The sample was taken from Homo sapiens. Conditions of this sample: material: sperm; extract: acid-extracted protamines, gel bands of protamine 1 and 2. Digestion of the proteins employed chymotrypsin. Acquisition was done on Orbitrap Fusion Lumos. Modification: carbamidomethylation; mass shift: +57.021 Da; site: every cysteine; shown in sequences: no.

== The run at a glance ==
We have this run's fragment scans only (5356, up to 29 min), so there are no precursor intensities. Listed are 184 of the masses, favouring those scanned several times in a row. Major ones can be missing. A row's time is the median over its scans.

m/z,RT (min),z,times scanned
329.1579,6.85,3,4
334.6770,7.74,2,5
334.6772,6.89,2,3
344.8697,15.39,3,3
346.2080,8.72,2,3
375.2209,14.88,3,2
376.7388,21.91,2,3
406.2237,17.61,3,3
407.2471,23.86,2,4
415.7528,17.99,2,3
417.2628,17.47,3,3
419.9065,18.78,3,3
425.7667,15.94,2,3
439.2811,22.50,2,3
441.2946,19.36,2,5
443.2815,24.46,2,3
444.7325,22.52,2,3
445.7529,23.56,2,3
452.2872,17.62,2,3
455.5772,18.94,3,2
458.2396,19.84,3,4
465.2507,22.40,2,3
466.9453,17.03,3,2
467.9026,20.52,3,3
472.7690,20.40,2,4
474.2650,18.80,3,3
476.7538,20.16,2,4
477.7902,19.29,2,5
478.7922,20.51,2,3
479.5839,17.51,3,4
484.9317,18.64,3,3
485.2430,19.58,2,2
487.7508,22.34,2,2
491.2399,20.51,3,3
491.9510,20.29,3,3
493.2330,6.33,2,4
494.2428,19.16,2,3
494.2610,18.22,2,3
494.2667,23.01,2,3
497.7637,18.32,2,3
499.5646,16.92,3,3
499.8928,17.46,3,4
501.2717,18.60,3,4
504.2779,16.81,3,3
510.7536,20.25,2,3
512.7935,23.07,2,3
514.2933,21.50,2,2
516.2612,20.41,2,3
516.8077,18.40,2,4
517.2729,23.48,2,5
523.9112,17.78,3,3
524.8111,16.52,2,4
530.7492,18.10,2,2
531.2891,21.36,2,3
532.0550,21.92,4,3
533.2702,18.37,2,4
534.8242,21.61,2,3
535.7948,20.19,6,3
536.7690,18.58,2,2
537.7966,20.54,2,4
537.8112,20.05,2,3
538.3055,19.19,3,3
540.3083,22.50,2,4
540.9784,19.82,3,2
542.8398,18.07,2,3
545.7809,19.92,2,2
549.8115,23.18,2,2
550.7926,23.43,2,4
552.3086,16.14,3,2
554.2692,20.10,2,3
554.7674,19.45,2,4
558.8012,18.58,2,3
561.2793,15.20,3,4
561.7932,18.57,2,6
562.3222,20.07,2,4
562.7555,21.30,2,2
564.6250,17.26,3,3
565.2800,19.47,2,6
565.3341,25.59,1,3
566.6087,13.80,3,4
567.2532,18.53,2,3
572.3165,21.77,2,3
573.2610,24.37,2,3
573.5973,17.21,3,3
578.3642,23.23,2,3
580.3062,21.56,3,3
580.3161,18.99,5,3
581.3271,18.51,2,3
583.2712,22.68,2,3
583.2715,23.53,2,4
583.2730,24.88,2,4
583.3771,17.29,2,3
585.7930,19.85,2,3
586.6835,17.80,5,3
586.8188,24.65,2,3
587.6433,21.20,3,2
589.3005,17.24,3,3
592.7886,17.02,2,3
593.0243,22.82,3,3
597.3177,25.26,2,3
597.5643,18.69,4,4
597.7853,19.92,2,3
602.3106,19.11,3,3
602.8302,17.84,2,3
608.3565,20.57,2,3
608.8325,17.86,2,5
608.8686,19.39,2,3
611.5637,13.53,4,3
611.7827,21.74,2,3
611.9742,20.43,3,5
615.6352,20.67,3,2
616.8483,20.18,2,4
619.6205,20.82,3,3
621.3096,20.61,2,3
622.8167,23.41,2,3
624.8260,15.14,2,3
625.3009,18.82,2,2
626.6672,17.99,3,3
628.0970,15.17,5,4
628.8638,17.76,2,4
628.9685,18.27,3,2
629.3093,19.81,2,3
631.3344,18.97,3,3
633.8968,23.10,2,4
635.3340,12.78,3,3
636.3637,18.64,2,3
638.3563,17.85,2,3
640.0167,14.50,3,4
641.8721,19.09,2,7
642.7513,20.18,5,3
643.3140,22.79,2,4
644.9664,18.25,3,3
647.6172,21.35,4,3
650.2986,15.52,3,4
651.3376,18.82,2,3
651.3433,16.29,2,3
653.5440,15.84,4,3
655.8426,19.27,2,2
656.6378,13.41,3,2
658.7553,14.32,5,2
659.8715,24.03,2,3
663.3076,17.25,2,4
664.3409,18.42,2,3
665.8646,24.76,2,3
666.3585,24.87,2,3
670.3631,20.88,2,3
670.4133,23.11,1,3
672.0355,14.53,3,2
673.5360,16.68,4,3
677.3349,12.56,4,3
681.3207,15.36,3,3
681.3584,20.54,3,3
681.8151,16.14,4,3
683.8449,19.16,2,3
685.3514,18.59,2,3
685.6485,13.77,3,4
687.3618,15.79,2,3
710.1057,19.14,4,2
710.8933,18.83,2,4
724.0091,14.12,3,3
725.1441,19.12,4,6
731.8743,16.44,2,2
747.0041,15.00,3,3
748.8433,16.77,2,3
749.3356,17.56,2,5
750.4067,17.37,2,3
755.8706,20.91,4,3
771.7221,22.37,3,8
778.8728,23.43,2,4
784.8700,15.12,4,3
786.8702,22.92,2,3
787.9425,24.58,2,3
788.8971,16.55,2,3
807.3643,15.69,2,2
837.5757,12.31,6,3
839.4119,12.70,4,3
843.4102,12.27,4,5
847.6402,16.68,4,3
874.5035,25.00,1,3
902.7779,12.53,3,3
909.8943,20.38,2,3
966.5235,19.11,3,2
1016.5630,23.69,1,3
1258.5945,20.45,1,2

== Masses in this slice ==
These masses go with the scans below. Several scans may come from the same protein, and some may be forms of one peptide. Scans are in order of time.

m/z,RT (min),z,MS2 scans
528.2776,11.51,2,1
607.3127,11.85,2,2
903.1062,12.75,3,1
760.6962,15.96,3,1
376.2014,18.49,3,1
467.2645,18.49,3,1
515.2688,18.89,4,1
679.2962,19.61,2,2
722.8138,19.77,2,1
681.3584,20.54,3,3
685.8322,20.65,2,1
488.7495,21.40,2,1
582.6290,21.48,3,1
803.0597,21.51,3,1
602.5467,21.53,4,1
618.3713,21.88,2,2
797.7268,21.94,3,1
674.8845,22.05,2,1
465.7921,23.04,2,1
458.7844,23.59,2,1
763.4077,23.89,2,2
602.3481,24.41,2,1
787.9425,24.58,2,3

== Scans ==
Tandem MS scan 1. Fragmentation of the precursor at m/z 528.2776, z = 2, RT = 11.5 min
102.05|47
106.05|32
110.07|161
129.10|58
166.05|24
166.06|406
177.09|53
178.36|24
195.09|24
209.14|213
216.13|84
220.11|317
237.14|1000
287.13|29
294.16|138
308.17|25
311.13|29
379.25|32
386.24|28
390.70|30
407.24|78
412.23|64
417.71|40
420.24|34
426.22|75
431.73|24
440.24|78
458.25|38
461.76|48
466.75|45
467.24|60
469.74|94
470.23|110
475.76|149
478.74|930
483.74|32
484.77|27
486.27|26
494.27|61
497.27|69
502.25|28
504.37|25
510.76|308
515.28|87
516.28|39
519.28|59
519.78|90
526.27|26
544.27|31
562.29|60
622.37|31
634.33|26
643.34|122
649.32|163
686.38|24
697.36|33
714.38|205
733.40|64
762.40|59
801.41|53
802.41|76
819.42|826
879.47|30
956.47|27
Match: VHGLSKEQAS
Chance of being right: 0.99
Other candidates: none close
Protein: Semenogelin-2 (SEMG2, Q02383)
Assignments:
- b2, 237.14
- y9++, 478.74
- y8, 819.42
- a2, 209.14
- y6, 649.32
- immonium H, 110.07
- b9++, 475.76
- b3, 294.16
- y9-NH3++, 470.23
- y9-H2O++, 469.74
- int(SK), 216.13
- b8++, 440.24
- b4, 407.24
- b7-H2O, 733.40
- b5, 494.27
- b9-NH3++, 467.24
- y5, 562.29
- y7, 762.40
- p-H2O++, 519.28
- y2, 177.09
- y8-H2O, 801.41
- immonium E, 102.05
- b9-H2O++, 466.75
- y1, 106.05
- a4, 379.25
- y5-H2O, 544.27
- b6, 622.37
- b8, 879.47
- y3-H2O, 287.13
- y9, 956.47
- int(HGL), 308.17
- b8-NH3++, 431.73
- int(HG), 195.09

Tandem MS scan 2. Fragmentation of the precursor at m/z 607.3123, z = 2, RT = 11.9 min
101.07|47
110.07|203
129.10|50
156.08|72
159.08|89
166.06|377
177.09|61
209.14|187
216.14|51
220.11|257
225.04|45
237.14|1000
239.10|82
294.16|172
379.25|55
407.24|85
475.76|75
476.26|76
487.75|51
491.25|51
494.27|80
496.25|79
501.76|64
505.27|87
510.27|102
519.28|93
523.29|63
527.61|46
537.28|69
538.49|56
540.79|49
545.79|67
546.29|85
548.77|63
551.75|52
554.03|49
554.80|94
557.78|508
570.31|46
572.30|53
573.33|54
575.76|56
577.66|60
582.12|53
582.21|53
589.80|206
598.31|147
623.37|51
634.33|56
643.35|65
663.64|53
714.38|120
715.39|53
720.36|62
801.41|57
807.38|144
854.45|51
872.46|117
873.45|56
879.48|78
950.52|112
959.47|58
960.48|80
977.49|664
Compared with scan 1, the neutral mass is about 158.07 Da heavier. The peaks in common include that scan's b2, b3, b4, b5, b8, b9++ and y2. Moved by the same mass, divided by the ion's charge: that scan's b8++ to 519.28 (b10++ here), y5 to 720.36 (y7 here), y6 to 807.38 (y8 here), y8 to 977.49 (y10 here), y9++ to 557.78 (y11++ here).
Match: VHGLSKEQASAS
Chance of being right: 0.99
Other candidates: none close
Protein: Semenogelin-2 (SEMG2, Q02383)
Assignments:
- b2, 237.14
- y10, 977.49
- y11++, 557.78
- immonium H, 110.07
- a2, 209.14
- b3, 294.16
- p-H2O++, 598.31
- y8, 807.38
- b9, 950.52
- b10-H2O++, 510.27
- b11++, 554.80
- b10++, 519.28
- y2-H2O, 159.08
- b4, 407.24
- b11-H2O++ M+1, 546.29
- b5, 494.27
- y10-NH3, 960.48
- b8, 879.48
- b5-H2O, 476.26
- b9++, 475.76
- b11-H2O++, 545.79
- y11-H2O++, 548.77
- y7, 720.36
- y2, 177.09
- y10-H2O, 959.47
- a4, 379.25
- int(SK), 216.14
- immonium Q, 101.07

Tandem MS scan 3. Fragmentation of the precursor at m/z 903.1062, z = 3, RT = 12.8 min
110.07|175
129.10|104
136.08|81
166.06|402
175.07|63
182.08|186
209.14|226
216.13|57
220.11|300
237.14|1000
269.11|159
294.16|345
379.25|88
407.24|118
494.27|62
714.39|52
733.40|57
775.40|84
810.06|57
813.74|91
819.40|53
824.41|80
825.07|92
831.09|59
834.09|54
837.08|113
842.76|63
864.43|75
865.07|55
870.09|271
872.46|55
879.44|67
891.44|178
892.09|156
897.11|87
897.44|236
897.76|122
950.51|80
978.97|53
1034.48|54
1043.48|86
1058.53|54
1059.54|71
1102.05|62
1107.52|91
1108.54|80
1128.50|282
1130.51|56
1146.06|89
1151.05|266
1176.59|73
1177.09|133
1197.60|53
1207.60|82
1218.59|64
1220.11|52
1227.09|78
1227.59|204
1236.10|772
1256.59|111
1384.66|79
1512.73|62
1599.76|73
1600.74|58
Compared with scan 2, the neutral mass is about 1493.69 Da heavier. The peaks in common include that scan's b2, b3, b4, b5 and b9.
Match: VHGLSKEQASASGAQKGRTQ[Deamidated]GGSQSSY
Chance of being right: 0.55
Other candidates: VHGLSKEQASASGAQKGRTQGGSQ[Deamidated]SSY (prob. 0.40)
The doubt is over which residue is modified.
Protein: Semenogelin-2 (SEMG2, Q02383)
Assignments for the first candidate:
- b2, 237.14
- y25++, 1236.10
- b3, 294.16
- y11, 1128.50
- y26+++, 870.09
- y23++, 1151.05
- p-NH3+++, 897.44
- a2, 209.14
- y25-NH3++, 1227.59
- y1, 182.08
- immonium H, 110.07
- y2, 269.11
- b24++ M+1, 1177.09
- b4, 407.24
- y12, 1256.59
- y22++, 1107.52
- a4, 379.25
- p-H2O+++, 897.11
- y21++, 1043.48
- y24++, 1207.60
- immonium Y, 136.08
- b9, 950.51
- y13, 1384.66
- y25-H2O++, 1227.09
- b24++, 1176.59
- y16, 1599.76
- int(SS), 175.07
- y15, 1512.73
- b5, 494.27
- b7-H2O, 733.40
- int(SK), 216.13
- y21-H2O++, 1034.48
- y20++, 978.97
- b25++, 1220.11

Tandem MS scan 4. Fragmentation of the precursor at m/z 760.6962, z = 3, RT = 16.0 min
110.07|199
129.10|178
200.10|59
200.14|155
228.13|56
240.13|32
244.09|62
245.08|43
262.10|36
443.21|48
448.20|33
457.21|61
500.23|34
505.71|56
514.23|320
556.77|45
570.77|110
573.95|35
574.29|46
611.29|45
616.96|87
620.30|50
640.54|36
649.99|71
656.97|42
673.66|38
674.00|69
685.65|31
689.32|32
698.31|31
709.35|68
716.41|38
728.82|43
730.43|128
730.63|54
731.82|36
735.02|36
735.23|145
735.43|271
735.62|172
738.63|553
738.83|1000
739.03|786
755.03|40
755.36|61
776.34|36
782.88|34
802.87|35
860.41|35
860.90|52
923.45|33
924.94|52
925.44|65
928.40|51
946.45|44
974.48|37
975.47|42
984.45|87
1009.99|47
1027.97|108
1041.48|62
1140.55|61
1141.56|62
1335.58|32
Match: KQESSESHNIVITEHEVAQD
Chance of being right: 0.99
Other candidates: none close
Protein: Semenogelin-2 (SEMG2, Q02383)
Assignments:
- b9++, 514.23
- immonium H, 110.07
- b10++, 570.77
- b16++ M+1, 925.44
- y9, 1041.48
- y10 M+1, 1141.56
- y2-H2O, 244.09
- y10, 1140.55
- p-NH3+++ M+1, 755.36
- b8++, 457.21
- b9-NH3++, 505.71
- y15++, 860.90
- b16++, 924.94
- y8, 928.40
- b11++, 620.30
- b18++, 1009.99
- b11-H2O++, 611.29
- y2-NH3, 245.08
- p-NH3+++, 755.03
- b17++, 974.48
- b7, 776.34
- y2, 262.10
- b15++, 860.41
- b14-H2O++, 782.88
- b8-H2O++, 448.20
- b6, 689.32
- b2-NH3, 240.13
- y6, 698.31

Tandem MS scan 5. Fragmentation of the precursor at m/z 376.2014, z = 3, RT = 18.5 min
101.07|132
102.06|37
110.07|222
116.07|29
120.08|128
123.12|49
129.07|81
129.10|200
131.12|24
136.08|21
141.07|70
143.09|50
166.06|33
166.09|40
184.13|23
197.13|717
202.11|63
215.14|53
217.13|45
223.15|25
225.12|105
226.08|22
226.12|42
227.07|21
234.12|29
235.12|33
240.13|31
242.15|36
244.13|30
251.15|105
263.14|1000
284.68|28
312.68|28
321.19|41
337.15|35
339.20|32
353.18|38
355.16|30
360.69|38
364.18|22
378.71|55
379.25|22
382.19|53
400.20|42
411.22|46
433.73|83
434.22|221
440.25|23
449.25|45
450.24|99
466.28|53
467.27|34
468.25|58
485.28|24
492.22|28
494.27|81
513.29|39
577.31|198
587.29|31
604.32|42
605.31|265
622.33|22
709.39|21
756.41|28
Match: ELQDKIHPF
Chance of being right: 0.99
Other candidates: none close
Protein: Beta-casein (CSN2, P02666, Bos taurus), a common contaminant
Assignments:
- y2, 263.14
- immonium H, 110.07
- y7-NH3++, 434.22
- immonium Q, 101.07
- immonium F, 120.08
- b2-H2O, 225.12
- int(IH), 251.15
- y7-H2O++, 433.73
- int(DKIH), 494.27
- y6++, 378.71
- a2, 215.14
- y3-H2O, 382.19
- y3, 400.20
- y5++, 321.19
- y1, 166.09
- y4, 513.29
- b3-H2O, 353.18
- a1, 102.06
- int(LQ), 242.15
- int(HP), 235.12
- int(DK), 244.13
- y6, 756.41
- y5-NH3++, 312.68
- int(IH-CO), 223.15
- int(KIH), 379.25
- b6-H2O, 709.39

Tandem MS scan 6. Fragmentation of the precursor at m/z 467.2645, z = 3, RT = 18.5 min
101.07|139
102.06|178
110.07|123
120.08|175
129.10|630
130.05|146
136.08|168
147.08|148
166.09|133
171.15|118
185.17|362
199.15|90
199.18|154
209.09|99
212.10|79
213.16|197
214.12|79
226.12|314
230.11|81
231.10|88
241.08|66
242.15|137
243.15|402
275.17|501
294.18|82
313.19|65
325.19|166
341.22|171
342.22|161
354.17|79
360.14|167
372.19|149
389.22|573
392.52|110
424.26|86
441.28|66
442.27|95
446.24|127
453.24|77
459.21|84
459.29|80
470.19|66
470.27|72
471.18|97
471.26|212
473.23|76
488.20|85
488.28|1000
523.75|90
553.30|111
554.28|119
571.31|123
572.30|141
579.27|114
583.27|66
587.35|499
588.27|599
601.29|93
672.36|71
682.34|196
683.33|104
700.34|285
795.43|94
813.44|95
Match: VLQTEELVVNKQ
Chance of being right: 0.99
Other candidates: none close
Protein: Semenogelin-2 (SEMG2, Q02383)
Assignments:
- y4, 488.28
- y3, 389.22
- y2, 275.17
- y5, 587.35
- int(NK), 243.15
- a2, 185.17
- y4-NH3, 471.26
- b2, 213.16
- b6-H2O, 682.34
- immonium E, 102.06
- b3, 341.22
- int(TEE), 360.14
- int(VNK), 342.22
- y3-NH3, 372.19
- y1, 147.08
- y1-NH3, 130.05
- immonium Q, 101.07
- int(LQ), 242.15
- b5, 571.31
- b5-NH3, 554.28
- int(VV-CO), 171.15
- b5-H2O, 553.30
- b6-NH3, 683.33
- b4, 442.27
- b7, 813.44
- b7-H2O, 795.43
- int(VV), 199.15
- int(TE), 231.10
- b4-H2O, 424.26
- int(QTEE), 488.20
- y5++, 294.18
- int(QT), 230.11
- int(VN), 214.12
- int(QT-H2O), 212.10
- int(TEEL), 473.23
- y4-H2O, 470.27
- int(VVNK), 441.28
- int(VVN), 313.19

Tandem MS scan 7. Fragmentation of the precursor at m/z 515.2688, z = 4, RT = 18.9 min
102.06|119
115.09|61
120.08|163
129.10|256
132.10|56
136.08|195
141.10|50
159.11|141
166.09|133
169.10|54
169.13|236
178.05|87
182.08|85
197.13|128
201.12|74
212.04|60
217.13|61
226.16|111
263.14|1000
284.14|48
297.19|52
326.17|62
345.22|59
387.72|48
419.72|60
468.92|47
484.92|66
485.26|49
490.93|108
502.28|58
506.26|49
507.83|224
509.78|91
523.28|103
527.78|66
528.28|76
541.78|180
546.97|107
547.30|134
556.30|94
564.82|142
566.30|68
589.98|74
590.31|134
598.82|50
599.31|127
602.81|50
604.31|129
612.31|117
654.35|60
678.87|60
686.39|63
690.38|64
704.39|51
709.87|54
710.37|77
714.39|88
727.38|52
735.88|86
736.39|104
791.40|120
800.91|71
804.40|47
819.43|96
Match: APKHKEM[Oxidation]PFPKYPVEPF
Chance of being right: 0.85
Other candidates: APKH[Oxidation]KEMPFPKYPVEPF (prob. 0.10)
The doubt is over which residue is modified.
Protein: Beta-casein (CSN2, P02666, Bos taurus), a common contaminant
Assignments for the first candidate:
- y2, 263.14
- immonium Y, 136.08
- b9++, 541.78
- immonium F, 120.08
- b10++, 590.31
- y1, 166.09
- b15+++, 599.31
- immonium E, 102.06
- b12+++, 490.93
- b12++ M+1, 736.39
- b13+++, 523.28
- b14+++, 556.30
- int(PKYPVE), 714.39
- b12++, 735.88
- int(PVE), 326.17
- b11++, 654.35
- b7++, 419.72
- b2, 169.10
- b3, 297.19
- a2, 141.10
- y13-NH3++, 804.40

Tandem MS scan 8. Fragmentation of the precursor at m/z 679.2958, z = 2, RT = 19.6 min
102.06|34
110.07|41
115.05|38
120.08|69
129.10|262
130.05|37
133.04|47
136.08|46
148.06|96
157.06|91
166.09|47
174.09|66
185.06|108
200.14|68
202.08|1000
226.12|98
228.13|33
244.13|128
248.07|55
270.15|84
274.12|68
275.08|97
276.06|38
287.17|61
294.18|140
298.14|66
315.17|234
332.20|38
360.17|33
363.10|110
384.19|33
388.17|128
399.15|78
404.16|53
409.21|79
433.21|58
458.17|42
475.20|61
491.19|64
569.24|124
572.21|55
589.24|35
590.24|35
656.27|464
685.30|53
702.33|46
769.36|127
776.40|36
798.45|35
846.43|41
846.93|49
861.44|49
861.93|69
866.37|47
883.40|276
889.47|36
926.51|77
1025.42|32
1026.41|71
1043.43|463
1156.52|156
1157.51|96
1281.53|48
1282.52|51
Match: SNICNISCDKF
Chance of being right: 0.99
Other candidates: none close
Protein: Alpha-lactalbumin (LALBA, P00711, Bos taurus), a common contaminant
Assignments:
- b2, 202.08
- y5, 656.27
- y8, 1043.43
- y7, 883.40
- b3, 315.17
- y9, 1156.52
- y2, 294.18
- int(NIC), 388.17
- int(DK), 244.13
- y6, 769.36
- y4, 569.24
- int(SCD), 363.10
- b2-NH3, 185.06
- int(CN), 275.08
- y3, 409.21
- y8-NH3, 1026.41
- immonium F, 120.08
- int(IC), 274.12
- int(NI-CO), 200.14
- b3-NH3, 298.14
- a2, 174.09
- int(SCDK), 491.19
- b4, 475.20
- a3, 287.17
- int(SC), 248.07
- b5-NH3, 572.21
- int(CDK), 404.16
- b6-NH3, 685.30
- immonium C(cam), 133.04
- y7-NH3, 866.37
- y1, 166.09
- b6, 702.33
- b4-NH3, 458.17
- b5, 589.24
- int(NI), 228.13
- y8-H2O, 1025.42

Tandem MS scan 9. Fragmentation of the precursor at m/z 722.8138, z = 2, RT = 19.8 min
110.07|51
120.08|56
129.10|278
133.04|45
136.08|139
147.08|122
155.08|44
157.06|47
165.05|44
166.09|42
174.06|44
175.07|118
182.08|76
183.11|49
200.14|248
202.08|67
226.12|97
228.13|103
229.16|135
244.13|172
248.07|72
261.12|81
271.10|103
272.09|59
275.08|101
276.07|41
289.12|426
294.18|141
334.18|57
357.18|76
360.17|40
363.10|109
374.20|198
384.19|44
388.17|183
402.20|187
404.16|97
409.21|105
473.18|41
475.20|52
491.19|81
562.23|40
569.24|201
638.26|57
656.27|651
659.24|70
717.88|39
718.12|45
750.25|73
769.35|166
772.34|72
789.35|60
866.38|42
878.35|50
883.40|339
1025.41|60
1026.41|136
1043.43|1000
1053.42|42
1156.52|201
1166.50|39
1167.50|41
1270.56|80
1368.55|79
Compared with scan 8, this peptide measures about 87.04 Da heavier. Shared peaks include that scan's y2, y3, y4, y5, y6, y7, y8 and y9. Moved by the same mass: scan 8's b2 to 289.12 (b3 here), b3 to 402.20 (b4 here), b4 to 562.23 (b5 here), b6 to 789.35 (b7 here).
Match: SSNICNISCDKF
Chance of being right: 0.99
Other candidates: none close
Protein: Alpha-lactalbumin (LALBA, P00711, Bos taurus), a common contaminant
Assignments:
- y8, 1043.43
- y5, 656.27
- b3, 289.12
- y7, 883.40
- int(NI-CO), 200.14
- y9, 1156.52
- y4, 569.24
- a4, 374.20
- b4, 402.20
- int(NIC), 388.17
- int(DK), 244.13
- y6, 769.35
- y2, 294.18
- y8-NH3, 1026.41
- a2, 147.08
- b2, 175.07
- int(SCD), 363.10
- y3, 409.21
- b3-H2O, 271.10
- int(NI), 228.13
- int(CN), 275.08
- int(CDK), 404.16
- int(SCDK), 491.19
- a3, 261.12
- y10, 1270.56
- int(SC), 248.07
- b7-NH3, 772.34
- b6-NH3, 659.24
- int(SN), 202.08
- b7, 789.35
- y8-H2O, 1025.41
- b3-NH3, 272.09
- y5-H2O, 638.26
- immonium F, 120.08
- int(SNIC), 475.20
- b2-H2O, 157.06
- immonium C(cam), 133.04
- b4-H2O, 384.19
- y1, 166.09
- y7-NH3, 866.38
- int(CD), 276.07
- b5, 562.23

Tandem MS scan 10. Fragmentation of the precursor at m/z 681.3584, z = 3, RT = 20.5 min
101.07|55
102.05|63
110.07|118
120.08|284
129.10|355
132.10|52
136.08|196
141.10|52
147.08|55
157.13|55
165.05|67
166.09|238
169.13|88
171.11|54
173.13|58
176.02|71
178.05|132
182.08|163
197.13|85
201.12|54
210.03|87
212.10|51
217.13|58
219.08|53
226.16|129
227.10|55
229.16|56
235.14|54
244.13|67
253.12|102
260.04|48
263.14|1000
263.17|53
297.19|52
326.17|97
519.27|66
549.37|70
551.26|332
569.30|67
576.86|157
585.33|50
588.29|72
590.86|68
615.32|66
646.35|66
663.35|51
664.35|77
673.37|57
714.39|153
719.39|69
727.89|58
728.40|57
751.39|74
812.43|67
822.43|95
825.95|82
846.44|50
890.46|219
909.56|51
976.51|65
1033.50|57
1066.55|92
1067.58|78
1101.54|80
Relative to scan 7, the neutral mass is about 15.99 Da lighter. Recurring here: that scan's b3, y1 and y2. Shifted by that mass, divided by the ion's charge: scan 7's b11++ to 646.35, b12++ to 727.89.
Match: APKHKEMPFPKYPVEPF
Chance of being right: 0.99
Other candidates: none close
Protein: Beta-casein (CSN2, P02666, Bos taurus), a common contaminant
Assignments:
- y2, 263.14
- immonium F, 120.08
- y1, 166.09
- b15++, 890.46
- immonium Y, 136.08
- int(PKYPVE), 714.39
- int(PK), 226.16
- immonium H, 110.07
- int(PVE), 326.17
- b7, 822.43
- b9, 1066.55
- int(PV-CO), 169.13
- int(PV), 197.13
- b14++, 825.95
- int(PKHKEM), 751.39
- b11++, 646.35
- y8, 976.51
- immonium E, 102.05
- b12++, 727.89
- int(EP), 227.10
- a2, 141.10
- b3, 297.19

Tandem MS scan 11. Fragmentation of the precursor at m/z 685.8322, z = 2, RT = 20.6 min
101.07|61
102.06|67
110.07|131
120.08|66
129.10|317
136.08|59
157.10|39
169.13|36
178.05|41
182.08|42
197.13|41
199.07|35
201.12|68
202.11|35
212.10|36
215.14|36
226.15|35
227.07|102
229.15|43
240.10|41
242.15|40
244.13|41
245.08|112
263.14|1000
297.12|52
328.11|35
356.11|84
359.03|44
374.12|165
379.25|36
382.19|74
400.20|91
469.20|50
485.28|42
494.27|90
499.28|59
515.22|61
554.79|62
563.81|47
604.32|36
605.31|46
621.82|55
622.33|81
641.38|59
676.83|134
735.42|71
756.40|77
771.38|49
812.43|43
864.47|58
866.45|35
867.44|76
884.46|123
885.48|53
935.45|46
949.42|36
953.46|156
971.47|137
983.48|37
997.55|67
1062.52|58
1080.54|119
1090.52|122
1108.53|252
Relative to scan 5, the neutral mass is about 244.07 Da heavier. Recurring here: scan 5's y2, y3 and y6.
Match: EDELQDKIHPF
Chance of being right: 0.99
Other candidates: none close
Protein: Beta-casein (CSN2, P02666, Bos taurus), a common contaminant
Assignments:
- y2, 263.14
- b9, 1108.53
- b3, 374.12
- b8-H2O, 953.46
- b8, 971.47
- p-H2O++, 676.83
- immonium H, 110.07
- y7, 884.46
- b9-H2O, 1090.52
- a9, 1080.54
- b2, 245.08
- b2-H2O, 227.07
- y3, 400.20
- int(DKIH), 494.27
- b3-H2O, 356.11
- y6, 756.40
- y7-NH3, 867.44
- y3-H2O, 382.19
- a1, 102.06
- y8, 997.55
- immonium F, 120.08
- y9-H2O++, 554.79
- immonium Q, 101.07
- y5, 641.38
- y8++, 499.28
- b4-H2O, 469.20
- y9++, 563.81
- int(DK), 244.13
- int(LQ), 242.15
- int(KIH), 379.25
- y7-H2O, 866.45

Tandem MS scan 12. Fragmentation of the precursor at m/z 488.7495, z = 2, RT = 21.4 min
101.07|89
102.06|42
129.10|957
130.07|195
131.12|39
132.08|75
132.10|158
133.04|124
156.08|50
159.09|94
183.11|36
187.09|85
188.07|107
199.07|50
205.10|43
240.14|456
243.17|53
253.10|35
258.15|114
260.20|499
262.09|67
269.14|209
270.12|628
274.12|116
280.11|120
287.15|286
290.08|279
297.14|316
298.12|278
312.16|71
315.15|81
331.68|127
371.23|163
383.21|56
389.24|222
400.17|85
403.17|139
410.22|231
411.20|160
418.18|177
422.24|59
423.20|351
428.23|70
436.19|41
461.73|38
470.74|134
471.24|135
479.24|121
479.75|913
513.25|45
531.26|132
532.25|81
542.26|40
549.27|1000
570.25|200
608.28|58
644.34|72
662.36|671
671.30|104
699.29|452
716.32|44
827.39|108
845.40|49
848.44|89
Match: QWLCEKL
Chance of being right: 0.99
Other candidates: none close
Protein: Alpha-lactalbumin (LALBA, P00711, Bos taurus), a common contaminant
Assignments:
- y4, 549.27
- p-H2O++, 479.75
- y5, 662.36
- y2, 260.20
- int(EK-H2O), 240.14
- b5-H2O, 699.29
- b6++, 423.20
- b2-H2O, 297.14
- a2, 287.15
- int(CE), 290.08
- b2-NH3, 298.12
- b3-H2O, 410.22
- y3, 389.24
- b4-H2O, 570.25
- int(CEK), 418.18
- y3-H2O, 371.23
- b3-NH3, 411.20
- y1, 132.10
- int(LCE), 403.17
- y4-H2O, 531.26
- y5++, 331.68
- immonium C(cam), 133.04
- int(LC), 274.12
- int(EK), 258.15
- b6-H2O, 827.39
- immonium W, 159.09
- a1, 101.07
- y6, 848.44
- int(CEK-H2O), 400.17
- b2, 315.15
- y4-NH3, 532.25
- y5-H2O, 644.34
- b3, 428.23
- int(CE-CO), 262.09
- y2-NH3, 243.17
- b6, 845.40
- immonium E, 102.06

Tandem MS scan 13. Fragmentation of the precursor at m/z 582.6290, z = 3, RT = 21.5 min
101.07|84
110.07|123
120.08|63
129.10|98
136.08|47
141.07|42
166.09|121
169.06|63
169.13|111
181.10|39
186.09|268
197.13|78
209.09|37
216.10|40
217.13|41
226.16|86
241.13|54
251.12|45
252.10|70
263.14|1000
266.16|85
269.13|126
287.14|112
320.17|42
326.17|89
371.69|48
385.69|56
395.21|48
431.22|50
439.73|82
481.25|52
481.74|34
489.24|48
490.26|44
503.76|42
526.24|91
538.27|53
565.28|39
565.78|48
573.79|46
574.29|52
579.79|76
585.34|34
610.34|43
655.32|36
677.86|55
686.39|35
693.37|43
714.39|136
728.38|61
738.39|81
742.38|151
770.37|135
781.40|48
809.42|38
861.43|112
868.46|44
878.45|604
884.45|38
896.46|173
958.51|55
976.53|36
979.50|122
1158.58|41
Against scan 10, this peptide measures about 296.19 Da lighter. The peaks in common include scan 10's y1 and y2. Shifted by that mass, divided by the ion's charge: that scan's b7 to 526.24 (b4 here), b9 to 770.37 (b6 here), b12++ to 579.79 (b9++ here), b14++ to 677.86 (b11++ here), b15++ to 742.38 (b12++ here).
Match: HKEMPFPKYPVEPF
Chance of being right: 0.99
Other candidates: none close
Protein: Beta-casein (CSN2, P02666, Bos taurus), a common contaminant
Assignments:
- y2, 263.14
- b12++, 742.38
- int(PKYPVE), 714.39
- b6, 770.37
- immonium H, 110.07
- y1, 166.09
- b4, 526.24
- int(PVE), 326.17
- b2, 266.16
- b9++, 579.79
- immonium F, 120.08
- b6++, 385.69
- y8-H2O, 958.51
- b11++, 677.86
- int(YPVE), 489.24
- b3, 395.21
- immonium Y, 136.08
- b9, 1158.58
- int(PKYPV), 585.34

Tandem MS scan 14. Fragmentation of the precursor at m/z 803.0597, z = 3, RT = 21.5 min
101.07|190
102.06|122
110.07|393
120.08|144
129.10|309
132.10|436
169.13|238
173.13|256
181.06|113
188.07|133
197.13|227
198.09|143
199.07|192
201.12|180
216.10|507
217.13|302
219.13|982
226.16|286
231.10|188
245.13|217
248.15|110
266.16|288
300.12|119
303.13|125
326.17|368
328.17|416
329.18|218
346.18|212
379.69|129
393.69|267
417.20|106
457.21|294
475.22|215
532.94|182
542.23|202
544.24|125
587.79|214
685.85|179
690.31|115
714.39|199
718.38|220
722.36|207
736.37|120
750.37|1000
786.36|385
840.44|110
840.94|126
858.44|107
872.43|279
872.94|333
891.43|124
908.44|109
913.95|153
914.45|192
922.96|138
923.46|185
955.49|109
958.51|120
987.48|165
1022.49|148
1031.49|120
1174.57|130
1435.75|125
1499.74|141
Match: HKEM[Oxidation]PFPKYPVEPFTESQSL
Chance of being right: 0.98
Other candidates: none close
Protein: Beta-casein (CSN2, P02666, Bos taurus), a common contaminant
Assignments:
- b12++, 750.37
- y2, 219.13
- int(SQ), 216.10
- y1, 132.10
- int(PFT-H2O), 328.17
- immonium H, 110.07
- b6, 786.36
- int(PVE), 326.17
- b14++ M+1, 872.94
- int(PF-CO), 217.13
- b2, 266.16
- int(PK), 226.16
- b14++, 872.43
- b6++, 393.69
- int(PV-CO), 169.13
- int(PV), 197.13
- y3-H2O, 329.18
- int(PF), 245.13
- int(EPFT), 475.22
- b9++, 587.79
- int(PFT), 346.18
- b6-CH4SO, 722.36
- int(PKYPVE), 714.39
- b15-NH3++, 914.45
- immonium Q, 101.07
- b15++ M+1, 923.46
- y2-H2O, 201.12
- b11++, 685.85
- b16++, 987.48
- b15-H2O++, 913.95
- b17-NH3++, 1022.49
- immonium F, 120.08
- int(SQ-H2O), 198.09
- b12, 1499.74
- b15++, 922.96
- b9, 1174.57
- b12-CH4SO, 1435.75
- int(SQS), 303.13
- immonium E, 102.06
- b2-H2O, 248.15
- y8, 908.44
- y4-NH3, 417.20

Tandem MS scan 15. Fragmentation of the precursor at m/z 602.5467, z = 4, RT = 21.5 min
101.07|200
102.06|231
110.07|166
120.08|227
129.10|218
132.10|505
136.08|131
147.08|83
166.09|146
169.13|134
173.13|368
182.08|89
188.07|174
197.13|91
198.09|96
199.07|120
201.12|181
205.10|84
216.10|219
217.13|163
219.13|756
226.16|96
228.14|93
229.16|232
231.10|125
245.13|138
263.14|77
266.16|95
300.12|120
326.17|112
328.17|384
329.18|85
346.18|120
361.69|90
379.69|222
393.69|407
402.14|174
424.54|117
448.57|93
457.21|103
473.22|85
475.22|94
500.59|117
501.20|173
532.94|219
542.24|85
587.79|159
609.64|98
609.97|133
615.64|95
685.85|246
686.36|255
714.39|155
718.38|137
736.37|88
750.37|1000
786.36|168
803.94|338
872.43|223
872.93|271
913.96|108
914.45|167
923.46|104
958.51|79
Same neutral mass as scan 14, in a different charge state and at about the same time. The peaks in common include scan 14's b6, b6++, b9++, b11++, b12++, b14++, y1 and y2.
Match: HKEM[Oxidation]PFPKYPVEPFTESQSL
Chance of being right: 0.95
Other candidates: none close
Protein: Beta-casein (CSN2, P02666, Bos taurus), a common contaminant
Assignments:
- b12++, 750.37
- y2, 219.13
- y1, 132.10
- b6++, 393.69
- int(PFT-H2O), 328.17
- b14++ M+1, 872.93
- b11++ M+1, 686.36
- b11++, 685.85
- immonium E, 102.06
- immonium F, 120.08
- b14++, 872.43
- b13+++, 532.94
- int(SQ), 216.10
- immonium Q, 101.07
- y2-H2O, 201.12
- b6, 786.36
- b15-NH3++, 914.45
- immonium H, 110.07
- int(PF-CO), 217.13
- b9++, 587.79
- int(PF), 245.13
- int(PV-CO), 169.13
- immonium Y, 136.08
- int(TE), 231.10
- int(PFT), 346.18
- b12+++, 500.59
- b10+++, 424.54
- int(PVE), 326.17
- b15-H2O++, 913.96
- int(PK), 226.16
- int(SQ-H2O), 198.09
- b2, 266.16
- b15+++, 615.64
- int(EPFT), 475.22
- int(PV), 197.13
- b4, 542.24
- y3-H2O, 329.18

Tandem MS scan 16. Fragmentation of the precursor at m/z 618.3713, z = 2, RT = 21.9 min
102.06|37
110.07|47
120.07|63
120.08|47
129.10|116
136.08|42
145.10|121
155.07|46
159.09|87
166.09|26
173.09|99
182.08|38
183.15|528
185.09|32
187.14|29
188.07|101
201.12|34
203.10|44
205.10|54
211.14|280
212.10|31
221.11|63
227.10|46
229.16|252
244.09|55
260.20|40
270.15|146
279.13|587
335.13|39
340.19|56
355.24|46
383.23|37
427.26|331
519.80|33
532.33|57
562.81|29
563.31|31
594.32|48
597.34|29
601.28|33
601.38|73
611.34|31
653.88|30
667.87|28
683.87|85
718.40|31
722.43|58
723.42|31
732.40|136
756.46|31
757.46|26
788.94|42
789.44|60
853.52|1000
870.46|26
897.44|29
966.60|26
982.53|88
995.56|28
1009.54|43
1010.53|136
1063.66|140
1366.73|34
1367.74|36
Match: TAPIPGATGPIKL
Chance of being right: 0.90
Other candidates: none close
Protein: Isoform 2 of Testis-expressed basic protein 1 (TSBP1, Q5SRN2-2) (or a close relative)
Assignments:
- y9, 853.52
- y9++, 427.26
- b3, 270.15
- y11, 1063.66
- a2, 145.10
- b2, 173.09
- y11++, 532.33
- a4, 355.24
- y2, 260.20
- b4, 383.23
- y8, 756.46
- y10, 966.60

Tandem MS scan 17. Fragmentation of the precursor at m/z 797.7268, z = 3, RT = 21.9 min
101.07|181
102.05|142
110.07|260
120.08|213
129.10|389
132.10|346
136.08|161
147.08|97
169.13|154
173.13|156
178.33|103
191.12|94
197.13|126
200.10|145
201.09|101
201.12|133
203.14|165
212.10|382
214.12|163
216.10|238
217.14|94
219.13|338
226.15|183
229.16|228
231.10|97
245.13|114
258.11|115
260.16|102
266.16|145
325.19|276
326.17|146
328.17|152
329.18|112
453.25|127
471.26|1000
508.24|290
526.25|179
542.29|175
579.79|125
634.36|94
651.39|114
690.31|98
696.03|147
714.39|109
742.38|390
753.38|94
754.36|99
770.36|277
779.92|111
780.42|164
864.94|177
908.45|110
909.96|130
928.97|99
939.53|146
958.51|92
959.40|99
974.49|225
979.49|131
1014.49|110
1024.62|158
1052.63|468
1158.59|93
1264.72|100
Compared with scan 14, the neutral mass is about 16.00 Da lighter. Shared peaks include scan 14's b2, y1, y2 and y8. Shifted by that mass, divided by the ion's charge: scan 14's b6 to 770.36, b9 to 1158.59, b9++ to 579.79, b12++ to 742.38, b16++ to 979.49.
Match: HKEMPFPKYPVEPFTESQSL
Chance of being right: 0.90
Other candidates: none close
Protein: Beta-casein (CSN2, P02666, Bos taurus), a common contaminant
Assignments:
- b12++, 742.38
- y1, 132.10
- y2, 219.13
- b4-H2O, 508.24
- b6, 770.36
- immonium H, 110.07
- immonium F, 120.08
- immonium Q, 101.07
- b4, 526.25
- immonium Y, 136.08
- int(PVE), 326.17
- b2, 266.16
- immonium E, 102.05
- y2-H2O, 201.12
- b16++, 979.49
- b9++, 579.79
- y3-H2O, 329.18
- b17-NH3++, 1014.49
- y8, 908.45
- int(PKYPVE), 714.39
- y13-NH3++, 754.36
- b9, 1158.59

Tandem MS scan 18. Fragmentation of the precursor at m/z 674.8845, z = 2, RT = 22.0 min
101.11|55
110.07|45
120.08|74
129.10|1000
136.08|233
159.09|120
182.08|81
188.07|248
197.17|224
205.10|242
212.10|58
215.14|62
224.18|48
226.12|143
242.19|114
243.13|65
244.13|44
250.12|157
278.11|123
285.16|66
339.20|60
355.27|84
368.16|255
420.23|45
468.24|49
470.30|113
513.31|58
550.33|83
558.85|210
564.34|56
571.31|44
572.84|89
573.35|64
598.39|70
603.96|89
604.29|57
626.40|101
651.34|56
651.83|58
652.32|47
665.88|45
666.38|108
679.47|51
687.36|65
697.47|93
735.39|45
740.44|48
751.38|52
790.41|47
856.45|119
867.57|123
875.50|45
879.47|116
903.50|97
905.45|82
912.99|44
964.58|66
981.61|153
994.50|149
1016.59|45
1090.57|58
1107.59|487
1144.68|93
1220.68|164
Match: KILDKVGINYW
Chance of being right: 0.99
Other candidates: none close
Protein: Alpha-lactalbumin (LALBA, P00711, Bos taurus), a common contaminant
Assignments:
- y9, 1107.59
- y2, 368.16
- y1, 205.10
- immonium Y, 136.08
- y10, 1220.68
- int(NY-CO), 250.12
- b9, 981.61
- y8, 994.50
- int(NY), 278.11
- b8, 867.57
- immonium W, 159.09
- y7, 879.47
- b2, 242.19
- b4, 470.30
- p-NH3++, 666.38
- b6, 697.47
- b10, 1144.68
- b10++, 572.84
- b3, 355.27
- b5, 598.39
- int(GIN), 285.16
- b9-NH3, 964.58
- y9-NH3, 1090.57
- b10-NH3++, 564.34
- a1, 101.11
- y6, 751.38
- b2-H2O, 224.18
- p-H2O++, 665.88
- int(DK), 244.13

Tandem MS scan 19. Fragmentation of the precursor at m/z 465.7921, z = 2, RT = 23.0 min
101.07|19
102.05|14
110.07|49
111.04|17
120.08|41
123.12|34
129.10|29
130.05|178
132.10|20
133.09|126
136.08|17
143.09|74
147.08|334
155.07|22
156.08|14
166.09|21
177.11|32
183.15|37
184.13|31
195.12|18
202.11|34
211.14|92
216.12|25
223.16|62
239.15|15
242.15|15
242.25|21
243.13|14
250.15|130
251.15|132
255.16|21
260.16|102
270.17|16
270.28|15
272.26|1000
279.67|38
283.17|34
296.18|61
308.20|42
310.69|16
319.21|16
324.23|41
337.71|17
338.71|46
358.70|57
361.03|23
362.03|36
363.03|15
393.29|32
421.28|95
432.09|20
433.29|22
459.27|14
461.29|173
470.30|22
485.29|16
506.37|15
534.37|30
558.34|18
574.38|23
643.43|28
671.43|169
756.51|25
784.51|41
Match: HLPLPLLQ
Chance of being right: 0.99
Other candidates: none close
Protein: Beta-casein (CSN2, P02666, Bos taurus), a common contaminant
Assignments:
- y1, 147.08
- y1-NH3, 130.05
- b4, 461.29
- b6, 671.43
- b2, 251.15
- y2, 260.16
- int(LPLP), 421.28
- a2, 223.16
- immonium H, 110.07
- int(PLP), 308.20
- int(LPL), 324.23
- b7, 784.51
- b5++, 279.67
- int(PLPLL), 534.37
- a6, 643.43
- a7, 756.51
- a4, 433.29
- y4, 470.30
- immonium Q, 101.07
- b5, 558.34
- y2-H2O, 242.15
- y2-NH3, 243.13

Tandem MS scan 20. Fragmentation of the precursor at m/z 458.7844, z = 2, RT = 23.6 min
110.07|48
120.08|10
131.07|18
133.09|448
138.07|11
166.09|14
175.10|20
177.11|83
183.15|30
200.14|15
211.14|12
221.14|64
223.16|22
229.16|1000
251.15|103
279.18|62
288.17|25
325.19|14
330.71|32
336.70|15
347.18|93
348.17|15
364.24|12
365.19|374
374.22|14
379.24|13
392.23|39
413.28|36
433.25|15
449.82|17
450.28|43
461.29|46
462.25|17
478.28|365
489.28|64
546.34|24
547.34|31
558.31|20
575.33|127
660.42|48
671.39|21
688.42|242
Match: NLHLPLPL
Chance of being right: 0.98
Other candidates: none close
Protein: Beta-casein (CSN2, P02666, Bos taurus), a common contaminant
Assignments:
- y2, 229.16
- b3, 365.19
- b4, 478.28
- b6, 688.42
- b5, 575.33
- int(LH), 251.15
- b3-H2O, 347.18
- immonium H, 110.07
- a6, 660.42
- int(LHLP), 461.29
- a4, 450.28
- a5, 547.34
- b5++, 288.17
- int(LH-CO), 223.16
- b6-NH3, 671.39
- b5-NH3, 558.31
- b3-NH3, 348.17
- a2, 200.14
- int(LHL), 364.24
- y2-H2O, 211.14

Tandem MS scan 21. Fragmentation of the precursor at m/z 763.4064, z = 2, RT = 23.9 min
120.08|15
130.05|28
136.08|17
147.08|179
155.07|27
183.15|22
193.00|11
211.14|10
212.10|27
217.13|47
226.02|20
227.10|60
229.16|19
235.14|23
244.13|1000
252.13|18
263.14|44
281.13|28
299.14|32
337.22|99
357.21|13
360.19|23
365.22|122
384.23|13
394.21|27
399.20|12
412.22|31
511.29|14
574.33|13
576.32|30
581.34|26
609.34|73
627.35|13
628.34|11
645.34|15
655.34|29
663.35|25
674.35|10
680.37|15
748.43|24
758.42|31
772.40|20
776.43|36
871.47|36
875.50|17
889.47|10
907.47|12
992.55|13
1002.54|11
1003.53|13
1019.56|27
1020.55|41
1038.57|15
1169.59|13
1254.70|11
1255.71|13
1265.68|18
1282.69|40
Match: VYPFPGPIPNSLPQ
Chance of being right: 0.99
Other candidates: none close
Protein: Beta-casein (CSN2, P02666, Bos taurus), a common contaminant
Assignments:
- y2, 244.13
- y1, 147.08
- int(PGPI), 365.22
- int(PFPGPI), 609.34
- y2-NH3, 227.10
- b2, 263.14
- b12, 1282.69
- b8, 871.47
- int(PNS), 299.14
- int(IPNS), 412.22
- int(PGPIPN), 576.32
- y6, 655.34
- int(PNS-H2O), 281.13
- y1-NH3, 130.05
- y10, 1019.56
- int(PN), 212.10
- b3, 360.19
- a2, 235.14
- int(PI-CO), 183.15
- int(PGP), 252.13
- immonium Y, 136.08
- immonium F, 120.08
- a12 M+1, 1255.71
- b11, 1169.59
- y3, 357.21
- int(PFPG), 399.20
- a12, 1254.70
- int(PI), 211.14

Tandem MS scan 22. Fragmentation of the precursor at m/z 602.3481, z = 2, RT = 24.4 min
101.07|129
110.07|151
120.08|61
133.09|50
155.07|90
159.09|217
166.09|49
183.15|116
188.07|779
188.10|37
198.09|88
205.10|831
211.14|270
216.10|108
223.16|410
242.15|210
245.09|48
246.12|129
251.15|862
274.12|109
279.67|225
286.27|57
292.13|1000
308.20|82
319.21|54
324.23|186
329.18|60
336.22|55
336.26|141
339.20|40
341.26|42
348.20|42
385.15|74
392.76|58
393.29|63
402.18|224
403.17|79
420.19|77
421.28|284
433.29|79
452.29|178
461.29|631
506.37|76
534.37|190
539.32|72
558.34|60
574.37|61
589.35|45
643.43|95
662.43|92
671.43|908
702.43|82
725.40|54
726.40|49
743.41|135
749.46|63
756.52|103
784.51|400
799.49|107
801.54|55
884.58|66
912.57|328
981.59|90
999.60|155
Against scan 19, the neutral mass is about 273.11 Da heavier. The peaks in common include that scan's b2, b4, b5, b5++, b6 and b7. Moved by the same mass: scan 19's y1 to 420.19 (y3 here), y4 to 743.41 (y6 here).
Match: HLPLPLLQSW
Chance of being right: 0.99
Other candidates: none close
Protein: Beta-casein (CSN2, P02666, Bos taurus), a common contaminant
Assignments:
- y2, 292.13
- b6, 671.43
- b2, 251.15
- y1, 205.10
- b4, 461.29
- a2, 223.16
- b7, 784.51
- b8, 912.57
- int(LPLP), 421.28
- int(LP), 211.14
- b5++, 279.67
- y3-H2O, 402.18
- immonium W, 159.09
- int(LQ), 242.15
- int(PLPLL), 534.37
- int(LPL), 324.23
- int(PLLQ), 452.29
- b9, 999.60
- immonium H, 110.07
- y6, 743.41
- immonium Q, 101.07
- int(LP-CO), 183.15
- y2-H2O, 274.12
- int(QS), 216.10
- a7, 756.52
- a6, 643.43
- int(PLPLLQ), 662.43
- b9-H2O, 981.59
- int(QS-H2O), 198.09
- int(PLP), 308.20
- a4, 433.29
- y3, 420.19
- int(PLLQS), 539.32
- a8, 884.58
- b5, 558.34
- int(LQS), 329.18
- b7++, 392.76
- b6++, 336.22
- y6-H2O, 725.40
- b3, 348.20
- int(QS-CO), 188.10

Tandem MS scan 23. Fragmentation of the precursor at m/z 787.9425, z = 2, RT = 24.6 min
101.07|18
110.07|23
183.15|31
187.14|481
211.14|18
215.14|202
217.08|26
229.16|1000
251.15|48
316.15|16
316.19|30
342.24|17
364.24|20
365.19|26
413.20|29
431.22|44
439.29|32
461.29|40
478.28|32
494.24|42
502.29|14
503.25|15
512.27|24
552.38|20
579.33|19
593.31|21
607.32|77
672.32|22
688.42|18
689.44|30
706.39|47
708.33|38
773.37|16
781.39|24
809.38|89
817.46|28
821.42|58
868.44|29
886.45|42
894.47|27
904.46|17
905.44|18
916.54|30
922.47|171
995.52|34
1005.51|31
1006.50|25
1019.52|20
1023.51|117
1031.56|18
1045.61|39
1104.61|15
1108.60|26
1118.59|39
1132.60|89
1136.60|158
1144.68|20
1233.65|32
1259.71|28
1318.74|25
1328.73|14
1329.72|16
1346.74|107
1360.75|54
Relative to scan 20, this peptide measures about 658.32 Da heavier. Recurring here: that scan's y2. Moved by the same mass: scan 20's b3 to 1023.51 (b9 here), b4 to 1136.60 (b10 here), b5 to 1233.65 (b11 here), b6 to 1346.74 (b12 here).
Match: TLTDVENLHLPLPL
Chance of being right: 0.99
Other candidates: none close
Protein: Beta-casein (CSN2, P02666, Bos taurus), a common contaminant
Assignments:
- y2, 229.16
- a2, 187.14
- b2, 215.14
- b10, 1136.60
- b9, 1023.51
- b12, 1346.74
- y12, 1360.75
- int(LH), 251.15
- b4, 431.22
- b8, 886.45
- int(ENLH), 494.24
- int(LHLP), 461.29
- y9, 1045.61
- b10-H2O, 1118.59
- a9, 995.52
- int(NLHL), 478.28
- b11, 1233.65
- y4, 439.29
- b9-H2O, 1005.51
- y6, 689.44
- b3, 316.19
- b4-H2O, 413.20
- b8-H2O, 868.44
- y11, 1259.71
- a10, 1108.60
- int(TD), 217.08
- int(NLH), 365.19
- a12, 1318.74
- b9-NH3, 1006.50
- b5-H2O, 512.27
- immonium H, 110.07
- y10, 1144.68
- int(LHL), 364.24
- y5, 552.38
- y2-H2O, 211.14
- y3, 342.24
- b7, 773.37
- int(TDV), 316.15
- b12-NH3, 1329.72
- b9-H2O++, 503.25
- b12-H2O, 1328.73

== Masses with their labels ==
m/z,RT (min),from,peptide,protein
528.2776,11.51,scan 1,VHGLSKEQAS,SEMG2
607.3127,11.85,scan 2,VHGLSKEQASAS,SEMG2
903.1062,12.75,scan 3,VHGLSKEQASASGAQKGRTQ[Deamidated]GGSQSSY (site uncertain),SEMG2
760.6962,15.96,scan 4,KQESSESHNIVITEHEVAQD,SEMG2
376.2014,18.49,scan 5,ELQDKIHPF,"CSN2 of Bos taurus, a contaminant"
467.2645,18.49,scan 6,VLQTEELVVNKQ,SEMG2
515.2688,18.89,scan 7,APKHKEM[Oxidation]PFPKYPVEPF (site uncertain),"CSN2 of Bos taurus, a contaminant"
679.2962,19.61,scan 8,SNICNISCDKF,"LALBA of Bos taurus, a contaminant"
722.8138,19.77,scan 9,SSNICNISCDKF,"LALBA of Bos taurus, a contaminant"
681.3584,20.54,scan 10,APKHKEMPFPKYPVEPF,"CSN2 of Bos taurus, a contaminant"
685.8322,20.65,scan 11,EDELQDKIHPF,"CSN2 of Bos taurus, a contaminant"
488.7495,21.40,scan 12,QWLCEKL,"LALBA of Bos taurus, a contaminant"
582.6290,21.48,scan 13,HKEMPFPKYPVEPF,"CSN2 of Bos taurus, a contaminant"
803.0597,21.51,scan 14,HKEM[Oxidation]PFPKYPVEPFTESQSL,"CSN2 of Bos taurus, a contaminant"
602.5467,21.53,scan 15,HKEM[Oxidation]PFPKYPVEPFTESQSL,"CSN2 of Bos taurus, a contaminant"
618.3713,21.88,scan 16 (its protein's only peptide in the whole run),TAPIPGATGPIKL,TSBP1 (or a close relative) (rests on one peptide)
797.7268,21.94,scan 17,HKEMPFPKYPVEPFTESQSL,"CSN2 of Bos taurus, a contaminant"
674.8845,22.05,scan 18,KILDKVGINYW,"LALBA of Bos taurus, a contaminant"
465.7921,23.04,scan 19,HLPLPLLQ,"CSN2 of Bos taurus, a contaminant"
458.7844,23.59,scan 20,NLHLPLPL,"CSN2 of Bos taurus, a contaminant"
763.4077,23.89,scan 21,VYPFPGPIPNSLPQ,"CSN2 of Bos taurus, a contaminant"
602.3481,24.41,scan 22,HLPLPLLQSW,"CSN2 of Bos taurus, a contaminant"
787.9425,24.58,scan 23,TLTDVENLHLPLPL,"CSN2 of Bos taurus, a contaminant"

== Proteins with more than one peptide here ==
- Scans 1, 2, 3, 4 and 6: 5 peptides of Semenogelin-2 (SEMG2, Q02383). These scans cover residues 168-206 and 547-566 of its 582 residues.
- Scans 5, 7, 10, 11, 13, 14, 15, 17, 19, 20, 21, 22 and 23: 10 peptides of Beta-casein (CSN2, P02666, Bos taurus), a common contaminant. These scans cover residues 57-67, 74-87 and 118-158 of its 224 residues.
- Scans 8, 9, 12 and 18: 4 peptides of Alpha-lactalbumin (LALBA, P00711, Bos taurus), a common contaminant. These scans cover residues 88-99, 113-123 and 136-142 of its 142 residues.